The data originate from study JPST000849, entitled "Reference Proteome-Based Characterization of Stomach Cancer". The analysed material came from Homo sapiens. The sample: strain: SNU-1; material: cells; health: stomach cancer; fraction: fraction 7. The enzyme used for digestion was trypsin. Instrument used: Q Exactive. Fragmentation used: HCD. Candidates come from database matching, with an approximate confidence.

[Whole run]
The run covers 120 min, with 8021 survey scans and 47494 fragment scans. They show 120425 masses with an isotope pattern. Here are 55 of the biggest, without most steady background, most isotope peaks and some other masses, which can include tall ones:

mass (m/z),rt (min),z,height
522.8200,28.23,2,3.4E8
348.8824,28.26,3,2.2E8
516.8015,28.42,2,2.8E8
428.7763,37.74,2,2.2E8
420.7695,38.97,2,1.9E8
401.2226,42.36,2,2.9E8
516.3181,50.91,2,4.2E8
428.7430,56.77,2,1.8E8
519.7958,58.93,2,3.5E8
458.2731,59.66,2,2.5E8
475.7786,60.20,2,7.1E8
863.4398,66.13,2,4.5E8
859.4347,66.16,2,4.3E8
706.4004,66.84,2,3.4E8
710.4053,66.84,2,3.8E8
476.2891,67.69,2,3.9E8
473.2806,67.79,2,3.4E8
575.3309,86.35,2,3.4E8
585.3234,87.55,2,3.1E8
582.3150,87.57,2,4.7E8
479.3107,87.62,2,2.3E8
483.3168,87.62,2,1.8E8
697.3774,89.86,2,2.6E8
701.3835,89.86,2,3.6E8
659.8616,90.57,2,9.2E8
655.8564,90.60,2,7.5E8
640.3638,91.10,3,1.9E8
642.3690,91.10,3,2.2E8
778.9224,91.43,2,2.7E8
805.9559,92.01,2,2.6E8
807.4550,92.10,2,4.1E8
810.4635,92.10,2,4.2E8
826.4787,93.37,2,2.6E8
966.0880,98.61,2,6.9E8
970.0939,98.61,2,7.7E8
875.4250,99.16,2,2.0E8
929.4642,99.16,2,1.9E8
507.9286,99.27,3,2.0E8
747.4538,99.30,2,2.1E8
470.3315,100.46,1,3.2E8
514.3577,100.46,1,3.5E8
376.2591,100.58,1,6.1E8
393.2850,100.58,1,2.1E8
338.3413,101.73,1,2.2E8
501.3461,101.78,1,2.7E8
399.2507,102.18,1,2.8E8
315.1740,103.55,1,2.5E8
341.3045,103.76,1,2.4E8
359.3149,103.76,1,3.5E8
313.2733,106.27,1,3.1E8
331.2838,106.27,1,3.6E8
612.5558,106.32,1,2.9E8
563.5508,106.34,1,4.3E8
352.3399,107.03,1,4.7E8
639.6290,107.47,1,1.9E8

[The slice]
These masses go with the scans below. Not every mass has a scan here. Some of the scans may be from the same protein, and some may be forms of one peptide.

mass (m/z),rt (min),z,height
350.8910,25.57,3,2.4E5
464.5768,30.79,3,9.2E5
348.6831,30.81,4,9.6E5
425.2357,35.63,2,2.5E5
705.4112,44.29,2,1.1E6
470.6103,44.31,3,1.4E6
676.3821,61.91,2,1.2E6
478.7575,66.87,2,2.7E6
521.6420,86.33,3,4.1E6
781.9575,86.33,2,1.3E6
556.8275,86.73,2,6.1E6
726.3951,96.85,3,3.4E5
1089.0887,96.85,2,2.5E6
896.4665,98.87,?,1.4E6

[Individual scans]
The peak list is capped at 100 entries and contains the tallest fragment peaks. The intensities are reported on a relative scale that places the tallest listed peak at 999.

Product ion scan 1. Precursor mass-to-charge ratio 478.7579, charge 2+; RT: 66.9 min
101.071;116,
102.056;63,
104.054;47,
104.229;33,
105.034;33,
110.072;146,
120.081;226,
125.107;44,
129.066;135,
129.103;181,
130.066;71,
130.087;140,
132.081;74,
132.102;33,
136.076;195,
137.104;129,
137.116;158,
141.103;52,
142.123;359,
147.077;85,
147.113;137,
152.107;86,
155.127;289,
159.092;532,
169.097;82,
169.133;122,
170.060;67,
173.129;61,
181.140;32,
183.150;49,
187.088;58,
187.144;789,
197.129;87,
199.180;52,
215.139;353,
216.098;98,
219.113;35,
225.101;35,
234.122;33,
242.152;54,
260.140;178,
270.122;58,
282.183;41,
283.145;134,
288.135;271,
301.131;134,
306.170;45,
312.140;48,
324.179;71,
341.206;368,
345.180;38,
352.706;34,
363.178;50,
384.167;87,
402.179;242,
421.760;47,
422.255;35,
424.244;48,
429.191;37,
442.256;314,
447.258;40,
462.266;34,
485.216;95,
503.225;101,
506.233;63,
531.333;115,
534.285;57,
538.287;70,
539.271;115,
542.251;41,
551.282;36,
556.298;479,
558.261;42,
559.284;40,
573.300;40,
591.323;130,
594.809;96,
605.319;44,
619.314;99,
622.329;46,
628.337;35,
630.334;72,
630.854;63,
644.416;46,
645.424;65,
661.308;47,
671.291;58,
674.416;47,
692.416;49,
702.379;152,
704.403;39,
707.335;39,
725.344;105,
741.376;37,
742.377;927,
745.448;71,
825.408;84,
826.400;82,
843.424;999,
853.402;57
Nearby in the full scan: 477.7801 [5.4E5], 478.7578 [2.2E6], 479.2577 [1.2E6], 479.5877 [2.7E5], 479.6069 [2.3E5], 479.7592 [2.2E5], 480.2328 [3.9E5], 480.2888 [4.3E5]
Ion assignments: 155.127 y1 +K[Label:13C(6)15N(2)], 341.206 y2 +W, 442.256 y3 +T, 556.298 y4 +N, 742.377 y5 +W, 843.424 y6 +T, 215.139 b2 +IT, 137.116 y1-H2O, 324.179 y2-NH3, 424.244 y3-H2O, 538.287 y4-H2O, 539.271 y4-NH3, 725.344 y5-NH3, 363.178 y5-NH3 2+, 825.408 y6-H2O, 826.400 y6-NH3, 197.129 b2-H2O, 187.144 a2, 216.098 internal NT, 260.140 internal TW-CO, 270.122 internal TW-H2O, 288.135 internal TW, 301.131 internal WN, 384.167 internal TWN-H2O, 402.179 internal TWN, 503.225 internal TWNT, 159.092 imm. W
Ranking:
* ITWNTWK[Label:13C(6)15N(2)], 99%
Source protein: NIF3-like protein 1 (NIF3L1, Q9GZT8)

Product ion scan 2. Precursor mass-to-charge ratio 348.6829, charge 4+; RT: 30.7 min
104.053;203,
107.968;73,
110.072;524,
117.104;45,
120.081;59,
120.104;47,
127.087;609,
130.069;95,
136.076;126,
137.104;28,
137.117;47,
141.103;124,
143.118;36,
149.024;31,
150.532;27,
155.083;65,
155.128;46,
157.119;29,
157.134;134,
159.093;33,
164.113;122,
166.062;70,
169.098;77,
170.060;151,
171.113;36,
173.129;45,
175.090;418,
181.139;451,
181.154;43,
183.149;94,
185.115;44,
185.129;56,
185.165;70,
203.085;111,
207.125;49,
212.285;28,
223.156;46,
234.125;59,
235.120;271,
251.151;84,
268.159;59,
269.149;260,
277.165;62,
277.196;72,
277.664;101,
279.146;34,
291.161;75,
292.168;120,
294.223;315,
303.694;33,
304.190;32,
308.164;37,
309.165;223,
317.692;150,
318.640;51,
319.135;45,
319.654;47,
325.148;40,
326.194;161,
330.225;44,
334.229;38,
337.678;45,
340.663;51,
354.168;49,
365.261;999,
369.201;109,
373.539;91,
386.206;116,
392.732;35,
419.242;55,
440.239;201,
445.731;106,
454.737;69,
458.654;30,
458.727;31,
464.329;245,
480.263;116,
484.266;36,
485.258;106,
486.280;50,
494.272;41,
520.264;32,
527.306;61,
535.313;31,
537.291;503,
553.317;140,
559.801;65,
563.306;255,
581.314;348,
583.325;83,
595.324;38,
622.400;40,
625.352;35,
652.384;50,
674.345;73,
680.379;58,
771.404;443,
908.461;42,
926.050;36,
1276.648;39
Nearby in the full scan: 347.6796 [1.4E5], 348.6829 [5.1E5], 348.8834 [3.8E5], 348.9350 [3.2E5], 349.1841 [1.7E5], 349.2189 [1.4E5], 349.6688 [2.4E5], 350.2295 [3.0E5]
Ion assignments: 181.139 y1 +R[Label:13C(6)], 369.201 y3 +GM, 440.239 y4 +A, 537.291 y5 +P, 269.149 y5 2+, 674.345 y6 +H, 337.678 y6 2+, 771.404 y7 +P, 386.206 y7 2+, 908.461 y8 +H, 454.737 y8 2+, 559.801 y10 2+ +PL, 373.539 y10 3+, 595.324 y11 2+ +A, 203.085 b2 +AM, 484.266 b5 +APL, 164.113 y1-NH3, 520.264 y5-NH3, 175.090 a2, 419.242 internal APLH, 104.053 imm. M, 110.072 imm. H
Ranking:
* AMAPLHPHPAGMR[Label:13C(6)], 99%
Source protein: Polymerase delta-interacting protein 3 (POLDIP3, Q9BY77)

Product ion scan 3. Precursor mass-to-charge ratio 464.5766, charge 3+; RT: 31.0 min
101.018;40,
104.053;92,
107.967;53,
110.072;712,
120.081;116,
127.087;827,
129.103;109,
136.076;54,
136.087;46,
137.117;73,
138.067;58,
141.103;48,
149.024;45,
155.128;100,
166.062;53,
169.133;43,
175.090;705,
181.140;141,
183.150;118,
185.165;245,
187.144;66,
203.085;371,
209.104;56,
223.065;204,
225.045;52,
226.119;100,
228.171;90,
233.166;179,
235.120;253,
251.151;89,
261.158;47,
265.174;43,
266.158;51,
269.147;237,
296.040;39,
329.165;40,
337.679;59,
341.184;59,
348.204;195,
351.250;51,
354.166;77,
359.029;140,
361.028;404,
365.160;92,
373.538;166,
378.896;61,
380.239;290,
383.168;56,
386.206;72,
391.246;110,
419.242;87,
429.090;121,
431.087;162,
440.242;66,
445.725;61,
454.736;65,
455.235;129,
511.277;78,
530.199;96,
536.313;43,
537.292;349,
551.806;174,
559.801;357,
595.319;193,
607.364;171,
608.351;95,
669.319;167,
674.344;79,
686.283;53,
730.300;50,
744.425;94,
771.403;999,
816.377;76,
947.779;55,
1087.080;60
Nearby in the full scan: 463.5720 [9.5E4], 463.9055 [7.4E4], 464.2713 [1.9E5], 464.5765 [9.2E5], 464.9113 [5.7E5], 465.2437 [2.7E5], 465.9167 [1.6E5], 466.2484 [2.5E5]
Same neutral mass as scan 2, in a different charge state and at about the same time. The peaks in common include scan 2's y6, y6 2+, y7, y7 2+, y8 2+, y10 2+, y10 3+ and y11 2+.
Ion assignments: 181.140 y1 +R[Label:13C(6)], 440.242 y4 +AGM, 537.292 y5 +P, 269.147 y5 2+, 674.344 y6 +H, 337.679 y6 2+, 771.403 y7 +P, 386.206 y7 2+, 454.736 y8 2+ +H, 511.277 y9 2+ +L, 559.801 y10 2+ +P, 373.538 y10 3+, 595.319 y11 2+ +A, 203.085 b2 +AM, 329.165 y6-NH3 2+, 175.090 a2, 226.119 internal PAG, 235.120 internal HP, 251.151 internal LH, 348.204 internal PLH, 419.242 internal APLH, 104.053 imm. M, 110.072 imm. H
Ranking:
* AMAPLHPHPAGMR[Label:13C(6)], 99%
Source protein: Polymerase delta-interacting protein 3 (POLDIP3, Q9BY77)

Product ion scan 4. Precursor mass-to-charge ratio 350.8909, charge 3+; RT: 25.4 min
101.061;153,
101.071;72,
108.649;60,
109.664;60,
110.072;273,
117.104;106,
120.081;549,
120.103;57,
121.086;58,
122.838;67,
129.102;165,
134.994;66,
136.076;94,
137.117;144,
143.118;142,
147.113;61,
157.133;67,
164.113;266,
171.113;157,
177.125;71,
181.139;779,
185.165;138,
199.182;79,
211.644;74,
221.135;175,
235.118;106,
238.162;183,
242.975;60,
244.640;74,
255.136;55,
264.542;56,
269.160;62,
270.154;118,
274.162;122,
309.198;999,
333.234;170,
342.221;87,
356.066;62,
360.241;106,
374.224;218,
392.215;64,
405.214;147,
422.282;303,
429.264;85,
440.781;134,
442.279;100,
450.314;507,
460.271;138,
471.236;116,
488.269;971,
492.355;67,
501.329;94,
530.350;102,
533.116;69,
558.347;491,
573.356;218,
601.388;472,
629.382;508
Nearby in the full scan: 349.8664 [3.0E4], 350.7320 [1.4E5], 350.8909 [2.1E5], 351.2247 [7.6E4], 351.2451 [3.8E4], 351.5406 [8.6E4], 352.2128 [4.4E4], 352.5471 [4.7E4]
Ion assignments: 181.139 y1 +R[Label:13C(6)], 309.198 y3 +GA, 422.282 y4 +L, 211.644 y4 2+, 440.781 y9 2+, 171.113 b2 +GI, 333.234 b3 +R[Label:13C(6)], 501.329 b5 +PA, 558.347 b6 +G, 629.382 b7 +A, 164.113 y1-NH3, 143.118 a2, 530.350 a6, 601.388 a7
Ranking:
* GIR[Label:13C(6)]PAGALGAR[Label:13C(6)], 99%
Source protein: Protoporphyrinogen oxidase (PPOX, P50336)

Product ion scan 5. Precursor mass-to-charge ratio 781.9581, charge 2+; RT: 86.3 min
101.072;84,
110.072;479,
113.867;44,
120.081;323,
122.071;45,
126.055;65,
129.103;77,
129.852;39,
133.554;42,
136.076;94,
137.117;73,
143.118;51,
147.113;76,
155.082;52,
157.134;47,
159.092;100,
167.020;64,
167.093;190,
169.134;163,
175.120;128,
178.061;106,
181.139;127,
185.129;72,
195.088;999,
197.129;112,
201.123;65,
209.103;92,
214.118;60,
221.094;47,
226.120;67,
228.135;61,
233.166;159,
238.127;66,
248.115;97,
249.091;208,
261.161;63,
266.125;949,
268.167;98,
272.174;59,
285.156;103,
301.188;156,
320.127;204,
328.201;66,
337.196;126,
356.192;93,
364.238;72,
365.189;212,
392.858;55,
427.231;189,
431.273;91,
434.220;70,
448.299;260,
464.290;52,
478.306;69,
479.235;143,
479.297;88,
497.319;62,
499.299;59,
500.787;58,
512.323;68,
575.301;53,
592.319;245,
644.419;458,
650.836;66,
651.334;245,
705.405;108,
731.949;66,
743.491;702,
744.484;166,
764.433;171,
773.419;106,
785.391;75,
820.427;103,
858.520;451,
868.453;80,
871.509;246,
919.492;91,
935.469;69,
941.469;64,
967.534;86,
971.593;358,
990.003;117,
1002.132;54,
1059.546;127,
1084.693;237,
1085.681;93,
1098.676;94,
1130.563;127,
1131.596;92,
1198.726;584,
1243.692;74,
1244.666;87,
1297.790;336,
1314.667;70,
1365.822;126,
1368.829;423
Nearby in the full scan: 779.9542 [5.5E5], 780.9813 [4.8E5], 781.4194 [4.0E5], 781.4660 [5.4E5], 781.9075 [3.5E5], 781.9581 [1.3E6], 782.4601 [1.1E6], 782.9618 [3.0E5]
Ion assignments: 181.139 y1 +R[Label:13C(6)], 448.299 y4 +PVA, 644.419 y6 +PV, 743.491 y7 +V, 858.520 y8 +D, 971.593 y9 +L, 1084.693 y10 +L, 1198.726 y11 +N, 1297.790 y12 +V, 1368.829 y13 +A, 195.088 b2 +GH, 266.125 b3 +A, 365.189 b4 +V, 479.235 b5 +N, 592.319 b6 +L, 705.405 b7 +L, 820.427 b8 +D, 919.492 b9 +V, 431.273 y4-NH3, 248.115 b3-H2O, 575.301 b6-NH3, 167.093 a2, 238.127 a3, 337.196 a4, 169.134 internal VP-CO, 197.129 internal VP, 209.103 internal HA, 214.118 internal VN, 228.135 internal NL, 268.167 internal PVA, 285.156 internal AVN, 464.290 internal PVPVA, 110.072 imm. H
Ranking:
* GHAVNLLDVPVPVAR[Label:13C(6)], 99%
Source protein: Dynamin-1-like protein (DNM1L, O00429)

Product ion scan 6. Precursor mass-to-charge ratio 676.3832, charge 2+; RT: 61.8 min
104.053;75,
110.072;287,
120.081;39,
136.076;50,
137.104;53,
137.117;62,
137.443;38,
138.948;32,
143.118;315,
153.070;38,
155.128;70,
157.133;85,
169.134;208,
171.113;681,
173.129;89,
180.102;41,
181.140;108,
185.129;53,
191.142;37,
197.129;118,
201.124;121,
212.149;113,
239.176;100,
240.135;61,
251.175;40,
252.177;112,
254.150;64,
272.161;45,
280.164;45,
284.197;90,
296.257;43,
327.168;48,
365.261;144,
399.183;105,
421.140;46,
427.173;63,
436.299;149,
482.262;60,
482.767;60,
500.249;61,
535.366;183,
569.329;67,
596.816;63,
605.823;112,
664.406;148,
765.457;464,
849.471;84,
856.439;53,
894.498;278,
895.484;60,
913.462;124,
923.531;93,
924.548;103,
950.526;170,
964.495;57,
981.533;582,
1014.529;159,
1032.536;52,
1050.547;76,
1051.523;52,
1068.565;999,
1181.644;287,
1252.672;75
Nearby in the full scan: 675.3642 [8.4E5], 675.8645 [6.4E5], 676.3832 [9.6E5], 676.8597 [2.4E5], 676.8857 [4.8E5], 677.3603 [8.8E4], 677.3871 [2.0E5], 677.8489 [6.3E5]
Ion assignments: 181.140 y1 +R[Label:13C(6)], 252.177 y2 +A, 365.261 y3 +L, 436.299 y4 +A, 535.366 y5 +V, 664.406 y6 +E, 765.457 y7 +T, 894.498 y8 +E, 981.533 y9 +S, 1068.565 y10 +S, 1181.644 y11 +L, 171.113 b2 +VA, 284.197 b3 +L, 482.262 y9-H2O 2+, 1050.547 y10-H2O, 143.118 a2, 157.133 internal AL-CO, 173.129 internal LS-CO, 185.129 internal AL, 201.124 internal LS, 254.150 internal ALS-H2O, 272.161 internal ALS, 482.767 y9-H2O 2+ M+1
Ranking:
* VALSSETEVALAR[Label:13C(6)], 99%
Source protein: Microtubule-associated protein 4 (MAP4, P27816)

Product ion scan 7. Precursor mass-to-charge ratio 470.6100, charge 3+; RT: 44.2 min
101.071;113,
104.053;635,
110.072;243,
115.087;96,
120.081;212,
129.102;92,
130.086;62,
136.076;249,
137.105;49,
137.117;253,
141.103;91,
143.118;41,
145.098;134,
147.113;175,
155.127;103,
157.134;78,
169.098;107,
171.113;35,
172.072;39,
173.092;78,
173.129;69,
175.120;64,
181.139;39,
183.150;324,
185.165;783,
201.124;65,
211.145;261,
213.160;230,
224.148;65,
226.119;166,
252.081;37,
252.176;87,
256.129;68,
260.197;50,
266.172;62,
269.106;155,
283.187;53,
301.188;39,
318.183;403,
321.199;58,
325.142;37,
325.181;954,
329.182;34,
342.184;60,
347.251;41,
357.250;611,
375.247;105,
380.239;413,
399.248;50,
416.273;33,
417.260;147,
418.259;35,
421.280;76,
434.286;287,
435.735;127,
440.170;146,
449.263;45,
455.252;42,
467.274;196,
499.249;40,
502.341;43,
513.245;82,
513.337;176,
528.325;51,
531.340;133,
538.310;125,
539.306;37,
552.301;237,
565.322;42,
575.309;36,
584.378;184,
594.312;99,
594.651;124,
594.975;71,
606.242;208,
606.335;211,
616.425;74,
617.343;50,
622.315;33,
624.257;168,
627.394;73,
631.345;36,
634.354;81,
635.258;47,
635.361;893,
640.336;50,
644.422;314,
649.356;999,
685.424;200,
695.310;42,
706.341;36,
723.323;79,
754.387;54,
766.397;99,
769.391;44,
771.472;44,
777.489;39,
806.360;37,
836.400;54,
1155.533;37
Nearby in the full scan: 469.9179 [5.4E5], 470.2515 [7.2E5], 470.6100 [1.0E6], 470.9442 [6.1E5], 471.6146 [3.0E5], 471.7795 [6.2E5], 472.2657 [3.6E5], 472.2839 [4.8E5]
Ion assignments: 155.127 y1 +K[Label:13C(6)15N(2)], 283.187 y2 +Q, 380.239 y3 +P, 467.274 y4 +S, 538.310 y5 +A, 635.361 y6 +P, 318.183 y6 2+, 766.397 y7 +M, 224.148 b2 +SK[Label:13C(6)15N(2)], 321.199 b3 +P, 434.286 b4 +I, 531.340 b5 +P, 266.172 b5 2+, 644.422 b6 +I, 137.117 y1-H2O, 449.263 y4-H2O, 617.343 y6-H2O, 416.273 b4-H2O, 417.260 b4-NH3, 513.337 b5-H2O, 627.394 b6-NH3, 616.425 a6, 256.129 internal PAS, 342.184 internal PIM, 347.251 internal K[Label:13C(6)15N(2)]PI, 421.280 internal PIPI, 101.071 imm. Q, 104.053 imm. M
Ranking:
* SK[Label:13C(6)15N(2)]PIPIMPASPQK[Label:13C(6)15N(2)], 99%
Source protein: Dynamin-1-like protein (DNM1L, O00429)

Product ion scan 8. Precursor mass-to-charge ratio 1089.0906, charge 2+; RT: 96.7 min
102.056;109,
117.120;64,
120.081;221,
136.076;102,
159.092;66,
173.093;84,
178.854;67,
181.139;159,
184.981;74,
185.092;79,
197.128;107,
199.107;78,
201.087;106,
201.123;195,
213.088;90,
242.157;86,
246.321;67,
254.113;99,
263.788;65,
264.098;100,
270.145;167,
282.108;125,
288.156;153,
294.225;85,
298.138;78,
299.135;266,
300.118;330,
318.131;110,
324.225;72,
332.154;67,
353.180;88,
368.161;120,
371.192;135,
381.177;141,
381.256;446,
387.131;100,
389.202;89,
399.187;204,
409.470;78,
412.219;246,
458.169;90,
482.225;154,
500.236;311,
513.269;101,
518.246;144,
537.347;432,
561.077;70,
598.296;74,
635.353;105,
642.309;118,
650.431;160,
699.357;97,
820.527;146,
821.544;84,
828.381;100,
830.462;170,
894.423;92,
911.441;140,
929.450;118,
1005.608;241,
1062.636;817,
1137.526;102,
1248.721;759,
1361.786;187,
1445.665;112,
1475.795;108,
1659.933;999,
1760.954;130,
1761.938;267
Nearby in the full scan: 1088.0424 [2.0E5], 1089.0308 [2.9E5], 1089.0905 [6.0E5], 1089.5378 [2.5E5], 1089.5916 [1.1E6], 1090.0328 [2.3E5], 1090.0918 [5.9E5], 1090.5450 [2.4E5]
Ion assignments: 181.139 y1 +R[Label:13C(6)], 294.225 y2 +I, 381.256 y3 +S, 537.347 y5 +GV, 650.431 y6 +L, 820.527 y8 +GL, 1005.608 y10 +GQ, 1062.636 y11 +G, 1248.721 y12 +W, 1361.786 y13 +L, 1659.933 y16 +PSN, 830.462 y16 2+, 1760.954 y17 +T, 318.131 b3 +ETS, 518.246 b5 +VT, 929.450 b9, 213.088 b2-H2O, 300.118 b3-H2O, 399.187 b4-H2O, 500.236 b5-H2O, 911.441 b9-H2O, 102.056 a1, 185.092 internal PS, 199.107 internal TP, 201.123 internal VT, 270.145 internal TSV-H2O, 288.156 internal TSV, 299.135 internal PSN, 389.202 internal TSVT, 412.219 internal PSNL, 598.296 internal PSNLW, 159.092 imm. W
Ranking:
* ETSVTPSNLWGGQGLLGVSIR[Label:13C(6)], 99%
Source protein: Golgi reassembly-stacking protein 2 (GORASP2, Q9H8Y8)

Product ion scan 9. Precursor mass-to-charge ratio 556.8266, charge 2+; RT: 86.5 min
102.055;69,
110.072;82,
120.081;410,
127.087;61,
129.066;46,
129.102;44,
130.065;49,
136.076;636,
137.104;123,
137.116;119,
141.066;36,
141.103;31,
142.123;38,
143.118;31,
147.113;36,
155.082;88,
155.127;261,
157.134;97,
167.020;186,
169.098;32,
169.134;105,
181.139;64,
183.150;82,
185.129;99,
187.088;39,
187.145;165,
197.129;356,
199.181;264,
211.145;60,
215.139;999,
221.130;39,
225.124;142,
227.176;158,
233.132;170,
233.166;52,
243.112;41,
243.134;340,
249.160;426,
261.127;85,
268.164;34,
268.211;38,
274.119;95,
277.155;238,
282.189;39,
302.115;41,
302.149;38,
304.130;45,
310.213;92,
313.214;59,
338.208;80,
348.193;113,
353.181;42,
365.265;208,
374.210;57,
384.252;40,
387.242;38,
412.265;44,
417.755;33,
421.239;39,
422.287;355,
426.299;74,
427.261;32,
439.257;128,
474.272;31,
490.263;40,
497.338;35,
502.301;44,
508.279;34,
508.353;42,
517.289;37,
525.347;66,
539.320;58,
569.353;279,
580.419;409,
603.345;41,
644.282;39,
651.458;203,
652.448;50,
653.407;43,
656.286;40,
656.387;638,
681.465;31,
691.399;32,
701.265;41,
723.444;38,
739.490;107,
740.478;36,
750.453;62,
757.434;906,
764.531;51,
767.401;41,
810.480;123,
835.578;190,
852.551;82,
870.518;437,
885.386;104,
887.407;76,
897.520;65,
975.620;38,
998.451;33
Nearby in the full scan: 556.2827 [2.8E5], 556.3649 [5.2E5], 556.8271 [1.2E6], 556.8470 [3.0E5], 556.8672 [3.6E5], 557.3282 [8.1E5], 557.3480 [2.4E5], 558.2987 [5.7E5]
Ion assignments: 155.127 y1 +K[Label:13C(6)15N(2)], 268.211 y2 +L, 365.265 y3 +P, 422.287 y4 +G, 569.353 y5 +F, 656.387 y6 +S, 757.434 y7 +T, 870.518 y8 +L, 243.134 b2 +EL, 137.116 y1-H2O, 225.124 b2-H2O, 338.208 b3-H2O, 439.257 b4-H2O, 102.055 a1, 215.139 a2, 127.087 internal GP-CO, 155.082 internal GP, 183.150 internal PL-CO, 199.181 internal LL-CO, 211.145 internal PL, 227.176 internal LL, 268.164 internal GPL, 302.149 internal FGP, 120.081 imm. F
Ranking:
* ELLTSFGPLK[Label:13C(6)15N(2)], 99%
Source protein: Splicing factor U2AF 65 kDa subunit (U2AF2, P26368)

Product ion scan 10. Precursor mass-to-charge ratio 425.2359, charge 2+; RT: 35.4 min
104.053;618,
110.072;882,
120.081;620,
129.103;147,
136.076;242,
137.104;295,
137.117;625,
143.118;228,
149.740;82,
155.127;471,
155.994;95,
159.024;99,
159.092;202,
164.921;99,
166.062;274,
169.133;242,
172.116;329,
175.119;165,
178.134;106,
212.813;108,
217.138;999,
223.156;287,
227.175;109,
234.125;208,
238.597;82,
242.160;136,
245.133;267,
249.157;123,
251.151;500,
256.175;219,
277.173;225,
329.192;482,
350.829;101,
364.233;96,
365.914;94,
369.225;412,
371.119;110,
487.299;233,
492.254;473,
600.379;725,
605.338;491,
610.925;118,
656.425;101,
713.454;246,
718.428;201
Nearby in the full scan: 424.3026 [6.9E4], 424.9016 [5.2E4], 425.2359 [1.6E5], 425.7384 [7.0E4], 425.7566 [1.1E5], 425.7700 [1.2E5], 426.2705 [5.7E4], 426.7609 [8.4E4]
Ion assignments: 155.127 y1 +K[Label:13C(6)15N(2)], 242.160 y2 +S, 329.192 y3 +S, 492.254 y4 +Y, 605.338 y5 +I, 718.428 y6 +L, 245.133 b2 +ML, 137.117 y1-H2O, 217.138 a2, 104.053 imm. M, 136.076 imm. Y
Ranking:
* MLIYSSK[Label:13C(6)15N(2)], 70%
* MLLYSSK[Label:13C(6)15N(2)], 25%
Leucine and isoleucine cannot be told apart here.
Source protein: Golgi reassembly-stacking protein 2 (GORASP2, Q9H8Y8) (or a close relative)

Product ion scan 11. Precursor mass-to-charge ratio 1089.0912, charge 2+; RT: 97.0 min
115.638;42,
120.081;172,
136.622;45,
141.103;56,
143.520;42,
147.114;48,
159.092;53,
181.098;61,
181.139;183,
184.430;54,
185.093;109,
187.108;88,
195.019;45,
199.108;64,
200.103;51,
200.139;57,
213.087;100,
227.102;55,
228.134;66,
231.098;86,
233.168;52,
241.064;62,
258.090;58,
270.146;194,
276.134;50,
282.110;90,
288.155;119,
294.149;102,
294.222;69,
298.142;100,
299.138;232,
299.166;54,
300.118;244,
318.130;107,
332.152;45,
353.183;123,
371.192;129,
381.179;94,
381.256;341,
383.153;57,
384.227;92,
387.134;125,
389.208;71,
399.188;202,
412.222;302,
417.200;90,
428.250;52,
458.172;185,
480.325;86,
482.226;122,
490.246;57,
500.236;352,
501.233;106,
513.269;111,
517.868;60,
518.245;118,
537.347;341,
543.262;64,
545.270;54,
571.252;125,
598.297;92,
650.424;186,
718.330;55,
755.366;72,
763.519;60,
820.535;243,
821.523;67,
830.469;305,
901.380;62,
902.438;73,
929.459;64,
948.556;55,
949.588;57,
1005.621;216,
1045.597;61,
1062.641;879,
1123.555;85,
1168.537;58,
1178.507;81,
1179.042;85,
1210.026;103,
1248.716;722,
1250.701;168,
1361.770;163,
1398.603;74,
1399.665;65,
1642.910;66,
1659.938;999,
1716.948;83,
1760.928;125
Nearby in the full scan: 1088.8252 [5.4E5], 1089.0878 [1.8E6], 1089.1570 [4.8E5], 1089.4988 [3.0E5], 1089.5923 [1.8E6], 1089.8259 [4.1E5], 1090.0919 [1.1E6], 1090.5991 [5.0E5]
Same precursor as scan 8 and at about the same time. The peaks in common include scan 8's y5, y6, y8, y10, y11, y12, y16 and y16 2+.
Ion assignments: 181.139 y1 +R[Label:13C(6)], 294.222 y2 +I, 381.256 y3 +S, 480.325 y4 +V, 537.347 y5 +G, 650.424 y6 +L, 763.519 y7 +L, 820.535 y8 +G, 1005.621 y10 +GQ, 1062.641 y11 +G, 1248.716 y12 +W, 1659.938 y16, 830.469 y16 2+, 231.098 b2 +ET, 318.130 b3 +S, 417.200 b4 +V, 518.245 b5 +T, 929.459 b9, 1642.910 y16-NH3, 213.087 b2-H2O, 300.118 b3-H2O, 399.188 b4-H2O, 500.236 b5-H2O, 181.098 internal TP-H2O, 185.093 internal PS, 187.108 internal SV, 199.108 internal TP, 200.139 internal NL-CO, 228.134 internal NL, 270.146 internal TSV-H2O, 288.155 internal TSV, 299.138 internal PSN, 412.222 internal PSNL, 598.297 internal PSNLW, 159.092 imm. W
Ranking:
* ETSVTPSNLWGGQGLLGVSIR[Label:13C(6)], 99%
Source protein: Golgi reassembly-stacking protein 2 (GORASP2, Q9H8Y8)

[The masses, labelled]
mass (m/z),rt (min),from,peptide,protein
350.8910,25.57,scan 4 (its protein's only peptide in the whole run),GIR[Label:13C(6)]PAGALGAR[Label:13C(6)],PPOX (rests on one peptide)
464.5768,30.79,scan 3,AMAPLHPHPAGMR[Label:13C(6)],POLDIP3
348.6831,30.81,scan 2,AMAPLHPHPAGMR[Label:13C(6)],POLDIP3
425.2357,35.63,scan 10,MLIYSSK[Label:13C(6)15N(2)] (I or L uncertain),GORASP2 (or a close relative)
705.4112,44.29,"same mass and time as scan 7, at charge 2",SK[Label:13C(6)15N(2)]PIPIMPASPQK[Label:13C(6)15N(2)],DNM1L
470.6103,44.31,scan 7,SK[Label:13C(6)15N(2)]PIPIMPASPQK[Label:13C(6)15N(2)],DNM1L
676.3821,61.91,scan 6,VALSSETEVALAR[Label:13C(6)],MAP4
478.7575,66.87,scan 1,ITWNTWK[Label:13C(6)15N(2)],NIF3L1
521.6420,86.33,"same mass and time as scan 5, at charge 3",GHAVNLLDVPVPVAR[Label:13C(6)],DNM1L
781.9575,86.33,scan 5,GHAVNLLDVPVPVAR[Label:13C(6)],DNM1L
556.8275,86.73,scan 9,ELLTSFGPLK[Label:13C(6)15N(2)],U2AF2
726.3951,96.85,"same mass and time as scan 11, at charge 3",ETSVTPSNLWGGQGLLGVSIR[Label:13C(6)],GORASP2
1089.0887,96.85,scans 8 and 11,ETSVTPSNLWGGQGLLGVSIR[Label:13C(6)],GORASP2
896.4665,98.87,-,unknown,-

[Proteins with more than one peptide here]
- Scans 5 and 7: 2 peptides of Dynamin-1-like protein (DNM1L, O00429). These scans cover residues 607-634 of its 736 residues.
- Scans 8, 10 and 11: 2 peptides of Golgi reassembly-stacking protein 2 (GORASP2, Q9H8Y8). These scans cover residues 69-75 and 81-101 of its 452 residues. 1 of the peptides could also come from a close relative.